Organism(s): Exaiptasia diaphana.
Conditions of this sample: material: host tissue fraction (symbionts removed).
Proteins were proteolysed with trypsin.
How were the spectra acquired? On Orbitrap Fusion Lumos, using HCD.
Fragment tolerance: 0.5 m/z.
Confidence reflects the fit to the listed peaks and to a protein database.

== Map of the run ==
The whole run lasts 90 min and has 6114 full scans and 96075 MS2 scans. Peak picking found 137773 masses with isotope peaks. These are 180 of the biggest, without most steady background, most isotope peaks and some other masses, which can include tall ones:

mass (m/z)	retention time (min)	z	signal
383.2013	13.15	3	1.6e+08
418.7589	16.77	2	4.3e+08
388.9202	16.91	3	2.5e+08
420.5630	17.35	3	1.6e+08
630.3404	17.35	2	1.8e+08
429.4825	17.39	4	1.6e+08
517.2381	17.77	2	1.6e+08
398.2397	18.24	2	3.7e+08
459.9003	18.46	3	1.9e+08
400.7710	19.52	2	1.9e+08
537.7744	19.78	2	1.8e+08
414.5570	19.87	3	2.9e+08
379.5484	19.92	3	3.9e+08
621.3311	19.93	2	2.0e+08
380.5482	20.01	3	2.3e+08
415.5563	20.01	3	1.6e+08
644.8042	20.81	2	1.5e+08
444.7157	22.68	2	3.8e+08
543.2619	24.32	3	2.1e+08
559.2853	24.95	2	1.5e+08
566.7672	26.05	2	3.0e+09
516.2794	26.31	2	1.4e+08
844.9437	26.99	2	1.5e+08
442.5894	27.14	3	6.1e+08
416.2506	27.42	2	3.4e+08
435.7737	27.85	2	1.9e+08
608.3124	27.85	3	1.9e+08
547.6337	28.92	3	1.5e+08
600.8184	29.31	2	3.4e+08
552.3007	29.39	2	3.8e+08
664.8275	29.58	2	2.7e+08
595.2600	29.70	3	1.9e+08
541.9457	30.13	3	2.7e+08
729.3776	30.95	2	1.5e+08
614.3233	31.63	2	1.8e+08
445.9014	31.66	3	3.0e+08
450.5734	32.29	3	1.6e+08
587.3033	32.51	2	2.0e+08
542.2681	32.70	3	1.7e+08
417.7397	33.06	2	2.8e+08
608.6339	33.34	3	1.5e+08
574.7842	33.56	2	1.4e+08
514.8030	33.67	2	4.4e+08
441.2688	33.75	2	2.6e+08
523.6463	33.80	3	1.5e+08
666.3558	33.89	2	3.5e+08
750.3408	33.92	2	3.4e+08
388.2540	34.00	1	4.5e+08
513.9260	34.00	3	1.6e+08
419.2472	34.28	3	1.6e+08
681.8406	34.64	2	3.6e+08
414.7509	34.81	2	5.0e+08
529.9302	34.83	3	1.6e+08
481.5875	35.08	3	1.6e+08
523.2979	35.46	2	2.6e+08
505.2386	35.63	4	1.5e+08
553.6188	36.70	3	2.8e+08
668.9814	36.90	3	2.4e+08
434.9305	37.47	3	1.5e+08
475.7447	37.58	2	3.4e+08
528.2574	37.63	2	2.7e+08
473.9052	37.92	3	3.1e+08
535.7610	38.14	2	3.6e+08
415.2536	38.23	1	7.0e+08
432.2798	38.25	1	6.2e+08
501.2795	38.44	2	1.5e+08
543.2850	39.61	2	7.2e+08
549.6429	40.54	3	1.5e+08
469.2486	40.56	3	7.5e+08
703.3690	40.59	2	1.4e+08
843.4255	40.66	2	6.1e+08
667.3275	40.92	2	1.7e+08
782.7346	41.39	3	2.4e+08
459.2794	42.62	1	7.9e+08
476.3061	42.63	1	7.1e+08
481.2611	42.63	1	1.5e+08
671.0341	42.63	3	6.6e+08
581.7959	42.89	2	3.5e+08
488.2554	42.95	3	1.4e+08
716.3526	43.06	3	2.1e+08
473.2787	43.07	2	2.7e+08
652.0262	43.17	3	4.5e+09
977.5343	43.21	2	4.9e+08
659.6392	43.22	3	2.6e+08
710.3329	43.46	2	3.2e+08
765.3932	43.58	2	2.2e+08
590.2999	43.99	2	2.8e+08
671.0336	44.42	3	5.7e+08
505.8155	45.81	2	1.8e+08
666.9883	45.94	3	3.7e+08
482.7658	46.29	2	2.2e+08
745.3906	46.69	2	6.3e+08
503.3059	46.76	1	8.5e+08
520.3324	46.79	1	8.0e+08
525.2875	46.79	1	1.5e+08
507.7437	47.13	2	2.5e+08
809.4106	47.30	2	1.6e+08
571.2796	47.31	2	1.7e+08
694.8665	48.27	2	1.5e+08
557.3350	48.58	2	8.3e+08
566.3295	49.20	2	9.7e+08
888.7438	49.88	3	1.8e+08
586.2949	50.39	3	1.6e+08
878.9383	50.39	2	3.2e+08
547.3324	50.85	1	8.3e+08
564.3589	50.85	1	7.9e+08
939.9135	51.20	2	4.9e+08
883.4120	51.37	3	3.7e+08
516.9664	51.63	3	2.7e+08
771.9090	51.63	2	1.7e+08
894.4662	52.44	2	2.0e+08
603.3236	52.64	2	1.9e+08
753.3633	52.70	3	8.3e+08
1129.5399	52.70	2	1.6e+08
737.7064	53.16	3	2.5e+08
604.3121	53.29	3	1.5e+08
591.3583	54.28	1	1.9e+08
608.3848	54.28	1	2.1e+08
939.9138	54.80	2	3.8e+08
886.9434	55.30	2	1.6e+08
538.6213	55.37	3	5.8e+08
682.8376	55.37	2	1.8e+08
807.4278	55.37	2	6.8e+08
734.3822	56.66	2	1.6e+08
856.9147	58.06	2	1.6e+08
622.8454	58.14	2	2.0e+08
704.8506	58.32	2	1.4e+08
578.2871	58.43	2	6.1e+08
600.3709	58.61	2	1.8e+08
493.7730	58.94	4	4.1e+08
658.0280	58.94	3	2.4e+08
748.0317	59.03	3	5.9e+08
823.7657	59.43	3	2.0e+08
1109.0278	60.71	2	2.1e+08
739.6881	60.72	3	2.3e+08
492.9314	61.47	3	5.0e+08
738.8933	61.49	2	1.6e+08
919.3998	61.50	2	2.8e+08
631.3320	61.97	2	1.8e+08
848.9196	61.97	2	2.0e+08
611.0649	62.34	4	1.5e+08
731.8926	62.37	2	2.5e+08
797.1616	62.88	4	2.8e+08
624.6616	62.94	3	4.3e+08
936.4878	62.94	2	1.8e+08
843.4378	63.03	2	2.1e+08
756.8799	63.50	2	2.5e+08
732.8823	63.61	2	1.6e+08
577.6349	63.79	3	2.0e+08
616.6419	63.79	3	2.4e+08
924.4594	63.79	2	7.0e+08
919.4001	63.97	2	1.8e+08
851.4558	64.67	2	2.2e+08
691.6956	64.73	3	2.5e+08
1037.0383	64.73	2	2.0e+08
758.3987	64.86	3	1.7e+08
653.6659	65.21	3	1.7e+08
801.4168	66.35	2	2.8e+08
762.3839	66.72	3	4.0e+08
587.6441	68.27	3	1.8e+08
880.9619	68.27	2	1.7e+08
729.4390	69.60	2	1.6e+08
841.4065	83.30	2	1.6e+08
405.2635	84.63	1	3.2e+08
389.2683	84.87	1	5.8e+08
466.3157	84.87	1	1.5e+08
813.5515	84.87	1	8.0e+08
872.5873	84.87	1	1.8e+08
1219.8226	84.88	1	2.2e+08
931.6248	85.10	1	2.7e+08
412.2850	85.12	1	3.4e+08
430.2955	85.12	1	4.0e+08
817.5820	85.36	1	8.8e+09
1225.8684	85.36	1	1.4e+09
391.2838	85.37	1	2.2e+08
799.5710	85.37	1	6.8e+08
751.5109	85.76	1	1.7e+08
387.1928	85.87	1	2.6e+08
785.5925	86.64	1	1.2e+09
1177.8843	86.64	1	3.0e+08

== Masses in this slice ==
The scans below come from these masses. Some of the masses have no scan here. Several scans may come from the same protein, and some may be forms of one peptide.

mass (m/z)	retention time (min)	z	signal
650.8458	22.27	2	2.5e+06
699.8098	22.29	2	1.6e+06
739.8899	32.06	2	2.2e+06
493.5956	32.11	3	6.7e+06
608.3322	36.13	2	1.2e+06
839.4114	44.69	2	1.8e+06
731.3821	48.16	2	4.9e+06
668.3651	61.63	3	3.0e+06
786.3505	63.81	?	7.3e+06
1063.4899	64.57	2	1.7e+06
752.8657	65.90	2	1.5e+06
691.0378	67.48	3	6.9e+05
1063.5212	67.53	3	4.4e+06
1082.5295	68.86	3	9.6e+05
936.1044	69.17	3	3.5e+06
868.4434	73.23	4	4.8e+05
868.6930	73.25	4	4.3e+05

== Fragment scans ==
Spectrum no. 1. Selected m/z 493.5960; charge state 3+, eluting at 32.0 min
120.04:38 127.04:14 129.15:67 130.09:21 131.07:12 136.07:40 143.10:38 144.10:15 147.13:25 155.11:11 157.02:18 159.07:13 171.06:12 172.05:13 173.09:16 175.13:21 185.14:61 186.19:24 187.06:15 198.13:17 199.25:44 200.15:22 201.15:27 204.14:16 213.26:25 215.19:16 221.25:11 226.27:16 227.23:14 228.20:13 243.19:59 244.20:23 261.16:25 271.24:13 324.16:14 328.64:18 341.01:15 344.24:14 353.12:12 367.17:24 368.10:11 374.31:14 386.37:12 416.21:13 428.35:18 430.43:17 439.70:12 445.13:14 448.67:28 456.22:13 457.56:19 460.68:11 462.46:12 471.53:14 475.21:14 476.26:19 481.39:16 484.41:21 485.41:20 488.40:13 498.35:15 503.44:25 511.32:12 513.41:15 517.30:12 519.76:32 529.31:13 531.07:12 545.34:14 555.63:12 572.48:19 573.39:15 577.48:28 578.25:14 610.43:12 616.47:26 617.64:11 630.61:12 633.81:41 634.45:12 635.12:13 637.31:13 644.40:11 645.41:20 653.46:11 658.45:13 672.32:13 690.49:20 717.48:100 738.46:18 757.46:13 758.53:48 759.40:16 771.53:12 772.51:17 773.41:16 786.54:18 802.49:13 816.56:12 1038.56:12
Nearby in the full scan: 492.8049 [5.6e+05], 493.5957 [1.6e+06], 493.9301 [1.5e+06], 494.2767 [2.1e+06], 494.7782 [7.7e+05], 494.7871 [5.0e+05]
Candidate sequences:
1) VILDDGKEIEYGK [98%]
Protein: Apoptosis-inducing factor 1, mitochondrial (A0A913XF84)
Fragment assignments: 147.13 is y1 +K, 204.14 is y2 +G, 367.17 is y3 +Y, 738.46 is y6 +EIE, 462.46 is y8^2 +GK, 1038.56 is y9 +D, 519.76 is y9^2, 577.48 is y10^2 +D, 633.81 is y11^2 +L, 690.49 is y12^2 +I, 213.26 is b2 +VI, 129.15 is y1-H2O, 185.14 is a2, 136.07 is Imm-Y

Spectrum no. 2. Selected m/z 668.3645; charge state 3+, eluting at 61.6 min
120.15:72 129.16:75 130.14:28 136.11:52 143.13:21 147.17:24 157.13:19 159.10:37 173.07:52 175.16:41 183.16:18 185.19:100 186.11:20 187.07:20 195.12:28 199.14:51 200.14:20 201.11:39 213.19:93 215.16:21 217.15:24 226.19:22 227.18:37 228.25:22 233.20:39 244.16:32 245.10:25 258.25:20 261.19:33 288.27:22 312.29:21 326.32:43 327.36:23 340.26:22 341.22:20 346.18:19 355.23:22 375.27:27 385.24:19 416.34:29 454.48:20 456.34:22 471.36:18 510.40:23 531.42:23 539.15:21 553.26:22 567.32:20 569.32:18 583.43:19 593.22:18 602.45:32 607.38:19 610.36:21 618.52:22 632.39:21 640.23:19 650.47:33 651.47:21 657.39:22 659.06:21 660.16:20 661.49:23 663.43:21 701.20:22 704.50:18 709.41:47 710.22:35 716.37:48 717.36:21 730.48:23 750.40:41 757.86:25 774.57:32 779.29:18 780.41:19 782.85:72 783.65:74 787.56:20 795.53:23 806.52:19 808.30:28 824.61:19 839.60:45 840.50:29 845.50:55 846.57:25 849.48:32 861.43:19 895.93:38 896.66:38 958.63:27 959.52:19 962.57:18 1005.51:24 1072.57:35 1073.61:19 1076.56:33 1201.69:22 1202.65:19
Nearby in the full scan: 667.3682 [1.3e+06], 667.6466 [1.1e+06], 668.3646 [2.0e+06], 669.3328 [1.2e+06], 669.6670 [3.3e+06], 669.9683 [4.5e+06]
Candidate sequences:
1) VLLLFSEENLENADKLR [99%]
Protein: Uncharacterized protein (A0A913YBH2)
Fragment assignments: 175.16 is y1 +R, 288.27 is y2 +L, 416.34 is y3 +K, 531.42 is y4 +D, 602.45 is y5 +A, 716.37 is y6 +N, 845.50 is y7 +E, 958.63 is y8 +L, 1072.57 is y9 +N, 1201.69 is y10 +E, 709.41 is y12^2 +SE, 782.85 is y13^2 +F, 839.60 is y14^2 +L, 895.93 is y15^2 +L, 213.19 is b2 +VL, 326.32 is b3 +L, 157.13 is y1-H2O, 185.19 is a2, 120.15 is Imm-F, 717.36 is y6 M+1, 846.57 is y7 M+1, 959.52 is y8 M+1, 1073.61 is y9 M+1, 1202.65 is y10 M+1

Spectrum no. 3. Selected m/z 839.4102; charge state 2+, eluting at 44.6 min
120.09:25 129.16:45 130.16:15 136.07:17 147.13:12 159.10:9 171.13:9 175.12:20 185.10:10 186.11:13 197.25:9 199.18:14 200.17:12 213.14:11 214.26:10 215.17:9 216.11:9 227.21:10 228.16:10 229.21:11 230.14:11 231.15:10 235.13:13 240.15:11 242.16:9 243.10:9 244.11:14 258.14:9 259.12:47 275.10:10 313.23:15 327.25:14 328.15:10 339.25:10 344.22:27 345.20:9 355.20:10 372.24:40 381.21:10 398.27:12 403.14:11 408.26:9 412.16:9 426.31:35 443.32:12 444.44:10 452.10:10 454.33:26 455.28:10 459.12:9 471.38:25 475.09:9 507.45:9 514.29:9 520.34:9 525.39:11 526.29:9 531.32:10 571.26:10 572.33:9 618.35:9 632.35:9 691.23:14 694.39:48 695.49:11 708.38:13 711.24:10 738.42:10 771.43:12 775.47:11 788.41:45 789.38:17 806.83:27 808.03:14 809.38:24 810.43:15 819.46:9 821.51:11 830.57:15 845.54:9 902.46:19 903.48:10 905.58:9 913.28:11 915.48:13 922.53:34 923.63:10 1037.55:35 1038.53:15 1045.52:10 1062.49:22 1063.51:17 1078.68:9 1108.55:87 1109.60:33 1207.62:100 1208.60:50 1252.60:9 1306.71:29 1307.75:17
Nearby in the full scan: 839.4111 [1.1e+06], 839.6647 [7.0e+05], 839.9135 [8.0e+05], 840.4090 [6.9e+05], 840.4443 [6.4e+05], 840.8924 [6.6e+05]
Candidate sequences:
1) SGNLVVADIDYQGNGR [99%]
Protein: Uncharacterized protein (A0A913X8X3)
Fragment assignments: 175.12 is y1 +R, 403.14 is y4 +GNG, 531.32 is y5 +Q, 694.39 is y6 +Y, 809.38 is y7 +D, 922.53 is y8 +I, 1037.55 is y9 +D, 1108.55 is y10 +A, 1207.62 is y11 +V, 1306.71 is y12 +V, 259.12 is b3 +SGN, 372.24 is b4 +L, 471.38 is b5 +V, 514.29 is y5-NH3, 242.16 is b3-NH3, 355.20 is b4-NH3, 454.33 is b5-NH3, 738.42 is b8-H2O, 344.22 is a4, 443.32 is a5, 830.57 is precursor-H2O^2, 136.07 is Imm-Y, 455.28 is b5-NH3 M+1, 695.49 is y6 M+1, 810.43 is y7 M+1, 923.63 is y8 M+1, 1038.53 is y9 M+1, 1109.60 is y10 M+1, 1208.60 is y11 M+1, 1307.75 is y12 M+1

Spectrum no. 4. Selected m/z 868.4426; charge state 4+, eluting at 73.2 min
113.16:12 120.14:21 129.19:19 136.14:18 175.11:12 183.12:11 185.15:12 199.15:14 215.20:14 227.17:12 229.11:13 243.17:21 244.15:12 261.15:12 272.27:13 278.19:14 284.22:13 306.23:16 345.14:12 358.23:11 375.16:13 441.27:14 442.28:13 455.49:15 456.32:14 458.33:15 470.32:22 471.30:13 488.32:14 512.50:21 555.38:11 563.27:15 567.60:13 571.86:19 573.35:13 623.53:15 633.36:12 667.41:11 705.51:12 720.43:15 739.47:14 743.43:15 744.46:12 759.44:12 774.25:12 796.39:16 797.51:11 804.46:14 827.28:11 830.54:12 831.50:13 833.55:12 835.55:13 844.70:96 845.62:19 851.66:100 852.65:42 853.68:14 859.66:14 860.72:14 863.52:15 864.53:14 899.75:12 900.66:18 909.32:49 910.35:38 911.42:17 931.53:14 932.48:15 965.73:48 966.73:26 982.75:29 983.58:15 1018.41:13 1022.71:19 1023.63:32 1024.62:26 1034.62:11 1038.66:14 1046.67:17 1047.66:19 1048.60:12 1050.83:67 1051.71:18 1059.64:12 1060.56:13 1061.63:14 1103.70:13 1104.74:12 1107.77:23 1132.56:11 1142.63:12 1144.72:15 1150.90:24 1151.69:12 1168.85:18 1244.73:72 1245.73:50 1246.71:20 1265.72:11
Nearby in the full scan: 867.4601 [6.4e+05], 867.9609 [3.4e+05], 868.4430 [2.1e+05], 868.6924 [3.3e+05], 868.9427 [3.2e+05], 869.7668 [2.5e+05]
Candidate sequences:
1) NNKLPIDDLIELEFDPSC[Carbamidomethyl]LPSETSPVFKPR [99%]
Protein: Uncharacterized protein (A0A913X8X3)
Fragment assignments: 175.11 is y1 +R, 272.27 is y2 +P, 743.43 is y6, 830.54 is y7 +S, 931.53 is y8 +T, 1060.56 is y9 +E, 1244.73 is y11 +PS, 851.66 is y15^2, 909.32 is y16^2 +D, 982.75 is y17^2 +F, 1103.70 is y19^2 +LE, 229.11 is b2 +NN, 470.32 is b4 +KL, 284.22 is b5^2 +P, 1023.63 is b9, 512.50 is b9^2, 1265.72 is b11 +IE, 633.36 is b11^2, 120.14 is Imm-F, 1024.62 is b9 M+1, 1245.73 is y11 M+1

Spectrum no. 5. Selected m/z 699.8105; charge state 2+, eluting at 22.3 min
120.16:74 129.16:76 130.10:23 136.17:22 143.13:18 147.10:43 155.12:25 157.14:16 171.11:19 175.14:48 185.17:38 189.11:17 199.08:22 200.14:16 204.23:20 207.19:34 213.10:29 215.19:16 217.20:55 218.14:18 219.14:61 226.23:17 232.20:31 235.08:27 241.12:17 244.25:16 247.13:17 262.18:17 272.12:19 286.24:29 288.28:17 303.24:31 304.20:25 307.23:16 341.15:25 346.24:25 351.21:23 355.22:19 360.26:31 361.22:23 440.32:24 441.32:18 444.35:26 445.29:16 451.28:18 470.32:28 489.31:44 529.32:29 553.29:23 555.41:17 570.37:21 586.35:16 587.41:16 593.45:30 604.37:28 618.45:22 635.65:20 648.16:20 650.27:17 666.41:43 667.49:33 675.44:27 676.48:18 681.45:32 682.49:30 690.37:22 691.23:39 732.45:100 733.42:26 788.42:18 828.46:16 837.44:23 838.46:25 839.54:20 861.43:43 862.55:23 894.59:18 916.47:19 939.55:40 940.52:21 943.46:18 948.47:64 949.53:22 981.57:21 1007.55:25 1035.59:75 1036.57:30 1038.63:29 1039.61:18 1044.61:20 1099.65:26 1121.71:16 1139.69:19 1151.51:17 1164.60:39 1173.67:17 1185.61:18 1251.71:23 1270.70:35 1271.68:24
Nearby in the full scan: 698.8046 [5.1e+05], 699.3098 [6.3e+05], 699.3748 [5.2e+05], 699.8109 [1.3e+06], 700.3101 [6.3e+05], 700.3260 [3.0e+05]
Candidate sequences:
1) FSESSEGADNLSR [99%]
Protein: Vesicle-associated membrane protein 7 (A0A913XZH9)
Fragment assignments: 175.14 is y1 +R, 262.18 is y2 +S, 489.31 is y4 +NL, 604.37 is y5 +D, 675.44 is y6 +A, 732.45 is y7 +G, 861.43 is y8 +E, 948.47 is y9 +S, 1035.59 is y10 +S, 1164.60 is y11 +E, 1251.71 is y12 +S, 235.08 is b2 +FS, 451.28 is b4 +ES, 157.14 is y1-H2O, 586.35 is y5-H2O, 217.20 is b2-H2O, 346.24 is b3-H2O, 207.19 is a2, 691.23 is precursor-H2O^2, 733.42 is y7 M+1, 862.55 is y8 M+1, 949.53 is y9 M+1, 1036.57 is y10 M+1

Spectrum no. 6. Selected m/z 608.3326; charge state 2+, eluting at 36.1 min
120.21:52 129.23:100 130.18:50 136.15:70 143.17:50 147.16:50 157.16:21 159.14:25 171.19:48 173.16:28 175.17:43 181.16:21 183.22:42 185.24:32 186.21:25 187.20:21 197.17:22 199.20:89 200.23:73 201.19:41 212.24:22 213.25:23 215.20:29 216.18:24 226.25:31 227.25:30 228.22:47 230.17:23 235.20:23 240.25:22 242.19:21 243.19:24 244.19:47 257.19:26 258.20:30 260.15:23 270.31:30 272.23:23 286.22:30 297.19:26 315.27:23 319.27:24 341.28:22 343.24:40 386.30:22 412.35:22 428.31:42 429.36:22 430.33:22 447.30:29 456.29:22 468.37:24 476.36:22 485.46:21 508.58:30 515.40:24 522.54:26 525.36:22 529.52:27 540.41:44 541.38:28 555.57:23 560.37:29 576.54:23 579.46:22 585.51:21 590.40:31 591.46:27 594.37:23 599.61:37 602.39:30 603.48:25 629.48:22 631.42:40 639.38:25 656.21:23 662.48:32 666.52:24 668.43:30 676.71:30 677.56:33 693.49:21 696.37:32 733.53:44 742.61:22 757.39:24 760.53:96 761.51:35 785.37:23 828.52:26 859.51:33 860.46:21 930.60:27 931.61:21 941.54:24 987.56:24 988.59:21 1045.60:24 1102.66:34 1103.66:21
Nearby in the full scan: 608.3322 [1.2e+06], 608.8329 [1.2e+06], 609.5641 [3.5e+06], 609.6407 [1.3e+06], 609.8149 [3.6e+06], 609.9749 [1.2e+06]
Candidate sequences:
1) LGDGIEALQTAK [99%]
Protein: Arginase (A0A913XBB7)
Fragment assignments: 147.16 is y1 +K, 319.27 is y3 +TA, 447.30 is y4 +Q, 560.37 is y5 +L, 631.42 is y6 +A, 760.53 is y7 +E, 930.60 is y9 +GI, 1045.60 is y10 +D, 1102.66 is y11 +G, 171.19 is b2 +LG, 286.22 is b3 +D, 343.24 is b4 +G, 456.29 is b5 +I, 129.23 is y1-H2O, 143.17 is a2, 258.20 is a3, 315.27 is a4, 428.31 is a5 or y8-H2O^2, 599.61 is precursor-H2O^2, 761.51 is y7 M+1, 1103.66 is y11 M+1

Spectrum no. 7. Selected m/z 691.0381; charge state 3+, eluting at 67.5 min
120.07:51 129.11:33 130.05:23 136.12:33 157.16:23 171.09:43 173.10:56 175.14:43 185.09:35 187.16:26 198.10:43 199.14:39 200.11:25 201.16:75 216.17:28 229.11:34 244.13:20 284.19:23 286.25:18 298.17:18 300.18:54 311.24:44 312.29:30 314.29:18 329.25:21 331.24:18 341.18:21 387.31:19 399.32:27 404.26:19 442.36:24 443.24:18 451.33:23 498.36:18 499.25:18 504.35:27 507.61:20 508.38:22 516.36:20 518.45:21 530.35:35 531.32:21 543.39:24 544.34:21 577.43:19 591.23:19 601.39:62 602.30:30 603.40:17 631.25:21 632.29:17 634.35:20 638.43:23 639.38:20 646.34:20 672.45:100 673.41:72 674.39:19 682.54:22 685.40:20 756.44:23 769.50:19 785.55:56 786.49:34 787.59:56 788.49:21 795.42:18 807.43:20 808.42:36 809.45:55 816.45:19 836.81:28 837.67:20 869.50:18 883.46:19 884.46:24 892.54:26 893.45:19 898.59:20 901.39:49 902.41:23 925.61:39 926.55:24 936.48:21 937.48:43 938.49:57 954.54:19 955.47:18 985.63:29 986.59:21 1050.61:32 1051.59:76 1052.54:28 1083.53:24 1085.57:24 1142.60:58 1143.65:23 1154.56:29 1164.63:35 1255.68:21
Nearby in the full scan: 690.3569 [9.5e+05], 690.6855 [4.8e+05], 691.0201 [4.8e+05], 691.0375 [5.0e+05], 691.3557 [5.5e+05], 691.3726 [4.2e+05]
Candidate sequences:
1) SIVVVGGGFLGSELAC[Carbamidomethyl]ALGHK [99%]
Protein: Apoptosis-inducing factor 1, mitochondrial (A0A913XF84)
Fragment assignments: 284.19 is y2 +HK, 341.18 is y3 +G, 171.09 is y3^2, 685.40 is y6 +C[Carbamidomethyl]AL, 756.44 is y7 +A, 869.50 is y8 +L, 1085.57 is y10 +SE, 543.39 is y10^2, 1142.60 is y11 +G, 1255.68 is y12 +L, 787.59 is y16^2, 836.81 is y17^2 +V, 936.48 is y19^2 +VV, 201.16 is b2 +SI, 300.18 is b3 +V, 399.32 is b4 +V, 498.36 is b5 +V, 816.45 is b9, 809.45 is b17^2, 129.11 is y1-H2O, 173.10 is a2, 120.07 is Imm-F, 1143.65 is y11 M+1

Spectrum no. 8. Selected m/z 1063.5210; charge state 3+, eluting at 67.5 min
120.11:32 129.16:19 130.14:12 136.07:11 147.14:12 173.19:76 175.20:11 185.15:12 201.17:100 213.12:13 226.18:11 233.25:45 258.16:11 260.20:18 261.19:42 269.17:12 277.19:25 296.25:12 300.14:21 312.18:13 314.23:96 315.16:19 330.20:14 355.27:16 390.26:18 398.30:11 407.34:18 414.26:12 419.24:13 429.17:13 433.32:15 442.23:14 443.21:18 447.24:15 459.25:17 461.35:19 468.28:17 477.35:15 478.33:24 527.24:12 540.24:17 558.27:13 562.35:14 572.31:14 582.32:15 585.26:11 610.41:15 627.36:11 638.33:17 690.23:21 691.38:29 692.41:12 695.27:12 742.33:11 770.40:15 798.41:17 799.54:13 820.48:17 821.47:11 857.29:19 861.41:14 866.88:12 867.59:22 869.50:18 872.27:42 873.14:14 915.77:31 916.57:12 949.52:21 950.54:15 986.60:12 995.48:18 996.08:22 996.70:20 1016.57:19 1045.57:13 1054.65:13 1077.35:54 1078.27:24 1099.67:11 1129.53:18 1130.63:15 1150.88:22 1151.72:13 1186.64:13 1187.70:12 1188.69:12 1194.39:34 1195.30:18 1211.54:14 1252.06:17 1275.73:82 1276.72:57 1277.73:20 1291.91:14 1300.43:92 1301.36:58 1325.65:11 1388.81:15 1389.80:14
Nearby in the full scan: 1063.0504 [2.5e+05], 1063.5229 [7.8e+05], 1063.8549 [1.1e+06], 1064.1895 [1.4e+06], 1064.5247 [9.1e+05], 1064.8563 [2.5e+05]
Candidate sequences:
1) SILFEPDSFYC[Carbamidomethyl]SPQELPTKEEGGVAFLK [99%]
Protein: Apoptosis-inducing factor 1, mitochondrial (A0A913XF84)
Fragment assignments: 147.14 is y1 +K, 260.20 is y2 +L, 407.34 is y3 +F, 478.33 is y4 +A, 691.38 is y7 +GGV, 820.48 is y8 +E, 949.52 is y9 +E, 1275.73 is y12 +PTK, 638.33 is y12^2, 1388.81 is y13 +L, 872.27 is y16^2 +PQE, 915.77 is y17^2 +S, 995.48 is y18^2 +C[Carbamidomethyl], 1077.35 is y19^2 +Y, 1150.88 is y20^2 +F, 1194.39 is y21^2 +S, 1300.43 is y23^2 +PD, 201.17 is b2 +SI, 314.23 is b3 +L, 129.16 is y1-H2O, 390.26 is y3-NH3, 296.25 is b3-H2O, 572.31 is b5-H2O, 173.19 is a2, 433.32 is a4, 562.35 is a5, 120.11 is Imm-F, 136.07 is Imm-Y, 692.41 is y7 M+1, 821.47 is y8 M+1, 950.54 is y9 M+1, 1276.72 is y12 M+1, 1389.80 is y13 M+1

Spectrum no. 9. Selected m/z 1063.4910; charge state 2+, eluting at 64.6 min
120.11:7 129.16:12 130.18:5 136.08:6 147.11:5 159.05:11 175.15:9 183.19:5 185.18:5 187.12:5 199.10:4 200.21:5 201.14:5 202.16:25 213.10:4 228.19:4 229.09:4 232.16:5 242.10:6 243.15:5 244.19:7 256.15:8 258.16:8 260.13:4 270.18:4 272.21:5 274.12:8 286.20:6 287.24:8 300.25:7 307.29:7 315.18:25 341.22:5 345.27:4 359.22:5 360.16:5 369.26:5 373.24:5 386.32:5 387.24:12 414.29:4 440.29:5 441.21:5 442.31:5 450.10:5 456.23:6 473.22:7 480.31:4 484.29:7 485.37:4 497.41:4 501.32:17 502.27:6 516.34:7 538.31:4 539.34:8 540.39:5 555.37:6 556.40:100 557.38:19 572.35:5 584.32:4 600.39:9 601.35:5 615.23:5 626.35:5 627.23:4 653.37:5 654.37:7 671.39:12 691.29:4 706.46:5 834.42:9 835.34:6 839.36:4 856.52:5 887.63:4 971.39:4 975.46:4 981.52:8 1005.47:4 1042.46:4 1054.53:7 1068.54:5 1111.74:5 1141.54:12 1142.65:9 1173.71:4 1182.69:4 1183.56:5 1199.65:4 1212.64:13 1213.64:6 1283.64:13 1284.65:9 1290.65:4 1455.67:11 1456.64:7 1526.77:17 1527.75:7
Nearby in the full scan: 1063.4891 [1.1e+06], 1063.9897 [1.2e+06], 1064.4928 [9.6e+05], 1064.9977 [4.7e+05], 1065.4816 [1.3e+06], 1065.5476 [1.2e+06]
Candidate sequences:
1) SNIWVAGDAAC[Carbamidomethyl]FYDPNLGR [99%]
Protein: Apoptosis-inducing factor 1, mitochondrial (A0A913XF84)
Fragment assignments: 175.15 is y1 +R, 232.16 is y2 +G, 345.27 is y3 +L, 556.40 is y5 +PN, 834.42 is y7 +YD, 981.52 is y8 +F, 1141.54 is y9 +C[Carbamidomethyl], 1212.64 is y10 +A, 1283.64 is y11 +A, 1526.77 is y14 +AGD, 202.16 is b2 +SN, 315.18 is b3 +I, 501.32 is b4 +W, 600.39 is b5 +V, 442.31 is y4-NH3, 538.31 is y5-H2O, 539.34 is y5-NH3, 185.18 is b2-NH3, 484.29 is b4-NH3, 287.24 is a3, 473.22 is a4, 572.35 is a5, 671.39 is y6 or b6, 1455.67 is y13 or b13, 1054.53 is precursor-H2O^2, 120.11 is Imm-F, 136.08 is Imm-Y, 159.05 is Imm-W, 502.27 is b4 M+1, 557.38 is y5 M+1, 1142.65 is y9 M+1, 1213.64 is y10 M+1, 1284.65 is y11 M+1, 1527.75 is y14 M+1

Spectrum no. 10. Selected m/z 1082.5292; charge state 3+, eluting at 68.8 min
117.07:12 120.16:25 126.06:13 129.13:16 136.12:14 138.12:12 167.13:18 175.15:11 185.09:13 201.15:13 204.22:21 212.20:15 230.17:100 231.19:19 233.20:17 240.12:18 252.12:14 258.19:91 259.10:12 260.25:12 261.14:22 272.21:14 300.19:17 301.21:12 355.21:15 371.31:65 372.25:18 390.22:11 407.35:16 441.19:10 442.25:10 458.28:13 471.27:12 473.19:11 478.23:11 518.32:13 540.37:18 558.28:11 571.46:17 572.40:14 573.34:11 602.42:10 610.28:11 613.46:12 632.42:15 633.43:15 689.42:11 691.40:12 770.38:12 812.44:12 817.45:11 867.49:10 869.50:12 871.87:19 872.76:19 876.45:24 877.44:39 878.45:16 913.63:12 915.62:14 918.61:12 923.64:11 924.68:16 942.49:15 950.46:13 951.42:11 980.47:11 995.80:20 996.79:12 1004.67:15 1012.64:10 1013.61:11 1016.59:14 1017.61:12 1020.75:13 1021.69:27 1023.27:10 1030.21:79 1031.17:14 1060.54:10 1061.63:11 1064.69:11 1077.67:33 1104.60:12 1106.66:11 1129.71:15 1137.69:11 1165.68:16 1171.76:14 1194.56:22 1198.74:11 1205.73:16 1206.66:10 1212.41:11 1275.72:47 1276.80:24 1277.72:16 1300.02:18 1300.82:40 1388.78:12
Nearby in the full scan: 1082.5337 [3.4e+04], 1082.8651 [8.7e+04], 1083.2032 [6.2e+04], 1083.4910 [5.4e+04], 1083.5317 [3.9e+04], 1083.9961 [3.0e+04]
Compared with scan 8, the neutral mass is about 57.02 Da heavier. Shared peaks include scan 8's y2, y3, y4, y7, y12, y13, y17^2 and y18^2. Moved by the same mass: scan 8's b2 to 258.19, b3 to 371.31.
Candidate sequences:
1) [Carbamidomethyl]-SILFEPDSFYC[Carbamidomethyl]SPQELPTKEEGGVAFLK [70%]
Protein: Apoptosis-inducing factor 1, mitochondrial (A0A913XF84), if the peptide is right
Fragment assignments: 260.25 is y2 +LK, 407.35 is y3 +F, 478.23 is y4 +A, 691.40 is y7 +GGV, 1077.67 is y10 +KEE, 1275.72 is y12 +PT, 1388.78 is y13 +L, 915.62 is y17^2, 995.80 is y18^2 +C[Carbamidomethyl], 258.19 is b2 +[Carbamidomethyl]-SI, 371.31 is b3 +L, 518.32 is b4 +F, 129.13 is y1-H2O, 117.07 is a1, 230.17 is a2, 120.16 is Imm-F, 136.12 is Imm-Y, 372.25 is b3 M+1, 1276.80 is y12 M+1

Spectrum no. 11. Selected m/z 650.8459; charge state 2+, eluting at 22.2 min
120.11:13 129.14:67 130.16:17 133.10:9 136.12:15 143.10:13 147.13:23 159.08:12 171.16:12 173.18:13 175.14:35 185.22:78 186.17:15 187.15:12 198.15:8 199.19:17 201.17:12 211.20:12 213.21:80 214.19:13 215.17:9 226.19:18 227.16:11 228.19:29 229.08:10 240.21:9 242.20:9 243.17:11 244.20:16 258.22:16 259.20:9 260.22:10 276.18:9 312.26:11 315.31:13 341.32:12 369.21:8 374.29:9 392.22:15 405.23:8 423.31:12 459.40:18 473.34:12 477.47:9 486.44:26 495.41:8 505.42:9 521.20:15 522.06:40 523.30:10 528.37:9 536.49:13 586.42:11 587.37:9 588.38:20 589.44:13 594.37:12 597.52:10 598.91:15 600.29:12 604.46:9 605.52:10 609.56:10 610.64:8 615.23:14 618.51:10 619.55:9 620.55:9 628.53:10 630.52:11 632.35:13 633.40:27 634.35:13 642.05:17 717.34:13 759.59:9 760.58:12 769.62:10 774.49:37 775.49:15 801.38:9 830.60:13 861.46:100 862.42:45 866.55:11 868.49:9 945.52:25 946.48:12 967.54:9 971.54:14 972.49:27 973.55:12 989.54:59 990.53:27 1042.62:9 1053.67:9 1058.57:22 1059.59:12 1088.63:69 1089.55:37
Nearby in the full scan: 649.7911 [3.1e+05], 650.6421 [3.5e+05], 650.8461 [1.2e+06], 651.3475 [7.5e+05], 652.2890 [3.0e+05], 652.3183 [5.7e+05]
Candidate sequences:
1) VIVQSGEENGIR [99%]
Protein: Uncharacterized protein (A0A913X8X3)
Fragment assignments: 175.14 is y1 +R, 459.40 is y4 +NGI, 588.38 is y5 +E, 717.34 is y6 +E, 774.49 is y7 +G, 861.46 is y8 +S, 989.54 is y9 +Q, 495.41 is y9^2, 1088.63 is y10 +V, 213.21 is b2 +VI, 312.26 is b3 +V, 971.54 is y9-H2O, 972.49 is y9-NH3, 423.31 is b4-NH3, 185.22 is a2, 642.05 is precursor-H2O^2, 775.49 is y7 M+1, 862.42 is y8 M+1, 973.55 is y9-NH3 M+1, 990.53 is y9 M+1, 1089.55 is y10 M+1

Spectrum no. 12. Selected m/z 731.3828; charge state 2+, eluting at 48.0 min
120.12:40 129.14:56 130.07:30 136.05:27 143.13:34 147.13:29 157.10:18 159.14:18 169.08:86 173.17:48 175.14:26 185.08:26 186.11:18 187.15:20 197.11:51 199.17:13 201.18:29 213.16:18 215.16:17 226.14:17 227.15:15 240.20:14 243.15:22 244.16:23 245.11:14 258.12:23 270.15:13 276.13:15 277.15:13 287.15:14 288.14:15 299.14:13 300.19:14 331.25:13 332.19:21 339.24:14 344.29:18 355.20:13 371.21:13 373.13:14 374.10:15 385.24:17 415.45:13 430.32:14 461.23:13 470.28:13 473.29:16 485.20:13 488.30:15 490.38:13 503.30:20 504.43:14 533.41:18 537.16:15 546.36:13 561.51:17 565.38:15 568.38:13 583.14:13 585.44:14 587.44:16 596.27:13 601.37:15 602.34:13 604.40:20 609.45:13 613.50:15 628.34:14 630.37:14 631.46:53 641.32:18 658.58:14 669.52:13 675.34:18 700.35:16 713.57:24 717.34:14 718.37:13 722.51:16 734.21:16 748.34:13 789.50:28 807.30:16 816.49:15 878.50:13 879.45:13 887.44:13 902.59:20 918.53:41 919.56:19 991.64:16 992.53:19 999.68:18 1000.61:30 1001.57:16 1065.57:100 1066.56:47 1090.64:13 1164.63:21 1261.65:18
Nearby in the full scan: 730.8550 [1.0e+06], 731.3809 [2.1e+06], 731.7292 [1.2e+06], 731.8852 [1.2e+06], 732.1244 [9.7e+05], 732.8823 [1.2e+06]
Candidate sequences:
1) SLPVFENATENIK [99%]
Protein: Apoptosis-inducing factor 1, mitochondrial (A0A913XF84)
Fragment assignments: 147.13 is y1 +K, 503.30 is y4 +ENI, 604.40 is y5 +T, 675.34 is y6 +A, 789.50 is y7 +N, 918.53 is y8 +E, 1065.57 is y9 +F, 533.41 is y9^2, 1164.63 is y10 +V, 1261.65 is y11 +P, 631.46 is y11^2, 201.18 is b2 +SL, 129.14 is y1-H2O, 173.17 is a2, 270.15 is a3, 722.51 is precursor-H2O^2, 120.12 is Imm-F, 919.56 is y8 M+1, 1066.56 is y9 M+1

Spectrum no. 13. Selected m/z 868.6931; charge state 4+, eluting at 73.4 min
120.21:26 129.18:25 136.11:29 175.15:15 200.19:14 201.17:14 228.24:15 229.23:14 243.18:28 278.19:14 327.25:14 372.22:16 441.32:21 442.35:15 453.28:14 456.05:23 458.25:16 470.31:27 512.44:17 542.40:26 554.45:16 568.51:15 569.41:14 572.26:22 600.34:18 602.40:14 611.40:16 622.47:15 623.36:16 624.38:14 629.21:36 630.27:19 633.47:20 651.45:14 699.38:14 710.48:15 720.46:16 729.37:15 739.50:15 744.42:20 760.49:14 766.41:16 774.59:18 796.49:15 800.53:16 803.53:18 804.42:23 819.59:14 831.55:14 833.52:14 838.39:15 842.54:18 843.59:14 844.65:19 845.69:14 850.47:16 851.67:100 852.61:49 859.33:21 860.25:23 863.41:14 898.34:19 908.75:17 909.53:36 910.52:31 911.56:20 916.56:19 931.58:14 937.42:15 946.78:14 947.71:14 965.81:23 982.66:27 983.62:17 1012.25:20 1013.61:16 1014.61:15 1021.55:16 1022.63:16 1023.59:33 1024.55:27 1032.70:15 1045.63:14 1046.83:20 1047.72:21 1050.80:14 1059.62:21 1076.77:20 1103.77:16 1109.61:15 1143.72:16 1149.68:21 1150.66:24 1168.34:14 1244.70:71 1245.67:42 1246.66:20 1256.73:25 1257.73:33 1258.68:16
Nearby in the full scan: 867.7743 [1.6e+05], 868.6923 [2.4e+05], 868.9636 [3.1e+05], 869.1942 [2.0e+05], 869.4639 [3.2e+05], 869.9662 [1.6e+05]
Candidate sequences:
1) NNKLPIDDLIELEFDPSC[Carbamidomethyl]LPSETSPVFKPR with an M+1 precursor [99%]
Protein: Uncharacterized protein (A0A913X8X3)
Fragment assignments: 175.15 is y1 +R, 931.58 is y8, 1244.70 is y11 +PSE, 851.67 is y15^2, 982.66 is y17^2 +FD, 1103.77 is y19^2 +LE, 1168.34 is y20^2 +E, 470.31 is b4, 456.05 is b8^2, 1023.59 is b9 +L, 512.44 is b9^2, 633.47 is b11^2 +IE, 453.28 is b4-NH3, 120.21 is Imm-F, 1024.55 is b9 M+1, 1245.67 is y11 M+1

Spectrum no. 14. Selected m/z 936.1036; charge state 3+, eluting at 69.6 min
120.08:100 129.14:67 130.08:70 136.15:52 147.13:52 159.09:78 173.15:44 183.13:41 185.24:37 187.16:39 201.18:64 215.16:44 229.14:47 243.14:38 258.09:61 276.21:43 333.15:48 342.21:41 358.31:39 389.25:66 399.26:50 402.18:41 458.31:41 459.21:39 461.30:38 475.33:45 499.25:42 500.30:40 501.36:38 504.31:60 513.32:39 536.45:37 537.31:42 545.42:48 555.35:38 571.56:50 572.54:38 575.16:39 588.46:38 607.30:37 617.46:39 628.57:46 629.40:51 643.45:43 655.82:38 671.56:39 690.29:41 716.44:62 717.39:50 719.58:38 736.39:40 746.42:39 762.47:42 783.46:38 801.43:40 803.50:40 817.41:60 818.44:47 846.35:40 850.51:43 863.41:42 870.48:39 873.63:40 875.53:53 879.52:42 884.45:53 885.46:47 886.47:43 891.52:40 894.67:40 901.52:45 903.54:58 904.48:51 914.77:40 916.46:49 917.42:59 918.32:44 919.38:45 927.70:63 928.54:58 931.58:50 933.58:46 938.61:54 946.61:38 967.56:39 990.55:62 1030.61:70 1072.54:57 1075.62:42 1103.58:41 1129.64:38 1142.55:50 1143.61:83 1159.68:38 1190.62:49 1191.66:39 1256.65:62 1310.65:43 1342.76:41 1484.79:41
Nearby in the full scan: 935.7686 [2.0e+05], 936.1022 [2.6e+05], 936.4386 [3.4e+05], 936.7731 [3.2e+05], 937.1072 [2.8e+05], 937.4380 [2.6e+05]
Candidate sequences: unknown

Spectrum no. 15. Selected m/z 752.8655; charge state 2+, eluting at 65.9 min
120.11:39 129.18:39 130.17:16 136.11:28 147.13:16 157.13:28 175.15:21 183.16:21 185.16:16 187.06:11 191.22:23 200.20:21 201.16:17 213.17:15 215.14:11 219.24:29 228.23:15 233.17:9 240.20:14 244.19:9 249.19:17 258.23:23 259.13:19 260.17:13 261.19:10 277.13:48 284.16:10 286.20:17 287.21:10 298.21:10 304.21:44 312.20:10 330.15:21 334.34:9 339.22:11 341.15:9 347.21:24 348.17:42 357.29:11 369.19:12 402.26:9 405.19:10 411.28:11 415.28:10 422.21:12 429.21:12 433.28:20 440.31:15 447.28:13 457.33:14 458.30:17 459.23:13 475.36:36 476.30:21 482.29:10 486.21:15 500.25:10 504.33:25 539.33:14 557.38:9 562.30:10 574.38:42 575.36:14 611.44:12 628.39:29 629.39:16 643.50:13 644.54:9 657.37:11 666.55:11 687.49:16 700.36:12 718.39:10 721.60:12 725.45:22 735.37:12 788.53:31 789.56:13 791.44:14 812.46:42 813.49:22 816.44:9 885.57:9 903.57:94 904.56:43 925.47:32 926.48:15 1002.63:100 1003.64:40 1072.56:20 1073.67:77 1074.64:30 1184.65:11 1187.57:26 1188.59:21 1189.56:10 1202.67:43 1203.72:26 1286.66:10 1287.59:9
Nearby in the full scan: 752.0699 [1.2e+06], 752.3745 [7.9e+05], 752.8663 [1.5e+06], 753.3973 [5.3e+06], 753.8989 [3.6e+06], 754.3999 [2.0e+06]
Candidate sequences:
1) AFVDFLSYC[Carbamidomethyl]INR [90%]
Protein: Uncharacterized protein (A0A913YLL2)
Fragment assignments: 175.15 is y1 +R, 402.26 is y3 +IN, 725.45 is y5 +YC[Carbamidomethyl], 812.46 is y6 +S, 925.47 is y7 +L, 1072.56 is y8 +F, 1187.57 is y9 +D, 1286.66 is y10 +V, 219.24 is b2 +AF, 433.28 is b4 +VD, 157.13 is y1-H2O, 415.28 is b4-H2O, 191.22 is a2, 405.19 is a4, 562.30 is y4 or b5-H2O, 120.11 is Imm-F, 136.11 is Imm-Y, 813.49 is y6 M+1, 926.48 is y7 M+1, 1188.59 is y9 M+1, 1287.59 is y10 M+1

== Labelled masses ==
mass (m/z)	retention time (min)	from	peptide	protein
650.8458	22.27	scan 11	VIVQSGEENGIR	Uncharacterized protein (A0A913X8X3)
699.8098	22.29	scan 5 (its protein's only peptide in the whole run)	FSESSEGADNLSR	Vesicle-associated membrane protein 7 (A0A913XZH9) (rests on one peptide)
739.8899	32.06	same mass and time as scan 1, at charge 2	VILDDGKEIEYGK	Apoptosis-inducing factor 1, mitochondrial (A0A913XF84)
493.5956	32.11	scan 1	VILDDGKEIEYGK	Apoptosis-inducing factor 1, mitochondrial (A0A913XF84)
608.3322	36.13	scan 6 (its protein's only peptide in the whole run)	LGDGIEALQTAK	Arginase (A0A913XBB7) (rests on one peptide)
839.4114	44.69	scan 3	SGNLVVADIDYQGNGR	Uncharacterized protein (A0A913X8X3)
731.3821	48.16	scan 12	SLPVFENATENIK	Apoptosis-inducing factor 1, mitochondrial (A0A913XF84)
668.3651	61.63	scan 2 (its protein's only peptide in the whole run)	VLLLFSEENLENADKLR	Uncharacterized protein (A0A913YBH2) (rests on one peptide)
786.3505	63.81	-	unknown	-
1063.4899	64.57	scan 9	SNIWVAGDAAC[Carbamidomethyl]FYDPNLGR	Apoptosis-inducing factor 1, mitochondrial (A0A913XF84)
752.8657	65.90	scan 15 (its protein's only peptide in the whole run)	AFVDFLSYC[Carbamidomethyl]INR	Uncharacterized protein (A0A913YLL2) (rests on one peptide)
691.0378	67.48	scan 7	SIVVVGGGFLGSELAC[Carbamidomethyl]ALGHK	Apoptosis-inducing factor 1, mitochondrial (A0A913XF84)
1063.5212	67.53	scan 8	SILFEPDSFYC[Carbamidomethyl]SPQELPTKEEGGVAFLK	Apoptosis-inducing factor 1, mitochondrial (A0A913XF84)
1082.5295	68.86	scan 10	[Carbamidomethyl]-SILFEPDSFYC[Carbamidomethyl]SPQELPTKEEGGVAFLK (uncertain)	Apoptosis-inducing factor 1, mitochondrial (A0A913XF84), if the peptide is right
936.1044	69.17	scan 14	unknown	-
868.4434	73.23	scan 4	NNKLPIDDLIELEFDPSC[Carbamidomethyl]LPSETSPVFKPR	Uncharacterized protein (A0A913X8X3)
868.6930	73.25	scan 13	NNKLPIDDLIELEFDPSC[Carbamidomethyl]LPSETSPVFKPR with an M+1 precursor	Uncharacterized protein (A0A913X8X3)

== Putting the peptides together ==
- Scans 1, 7, 8, 9 and 12: 5 peptides of Apoptosis-inducing factor 1, mitochondrial (A0A913XF84). These scans cover residues 307-334, 348-360, 371-383, 407-427 and 536-554 of its 721 residues. Scan 10 may belong here too.
- Scans 3, 4, 11 and 13: 3 peptides of Uncharacterized protein (A0A913X8X3). These scans cover residues 176-205, 261-272 and 282-297 of its 494 residues.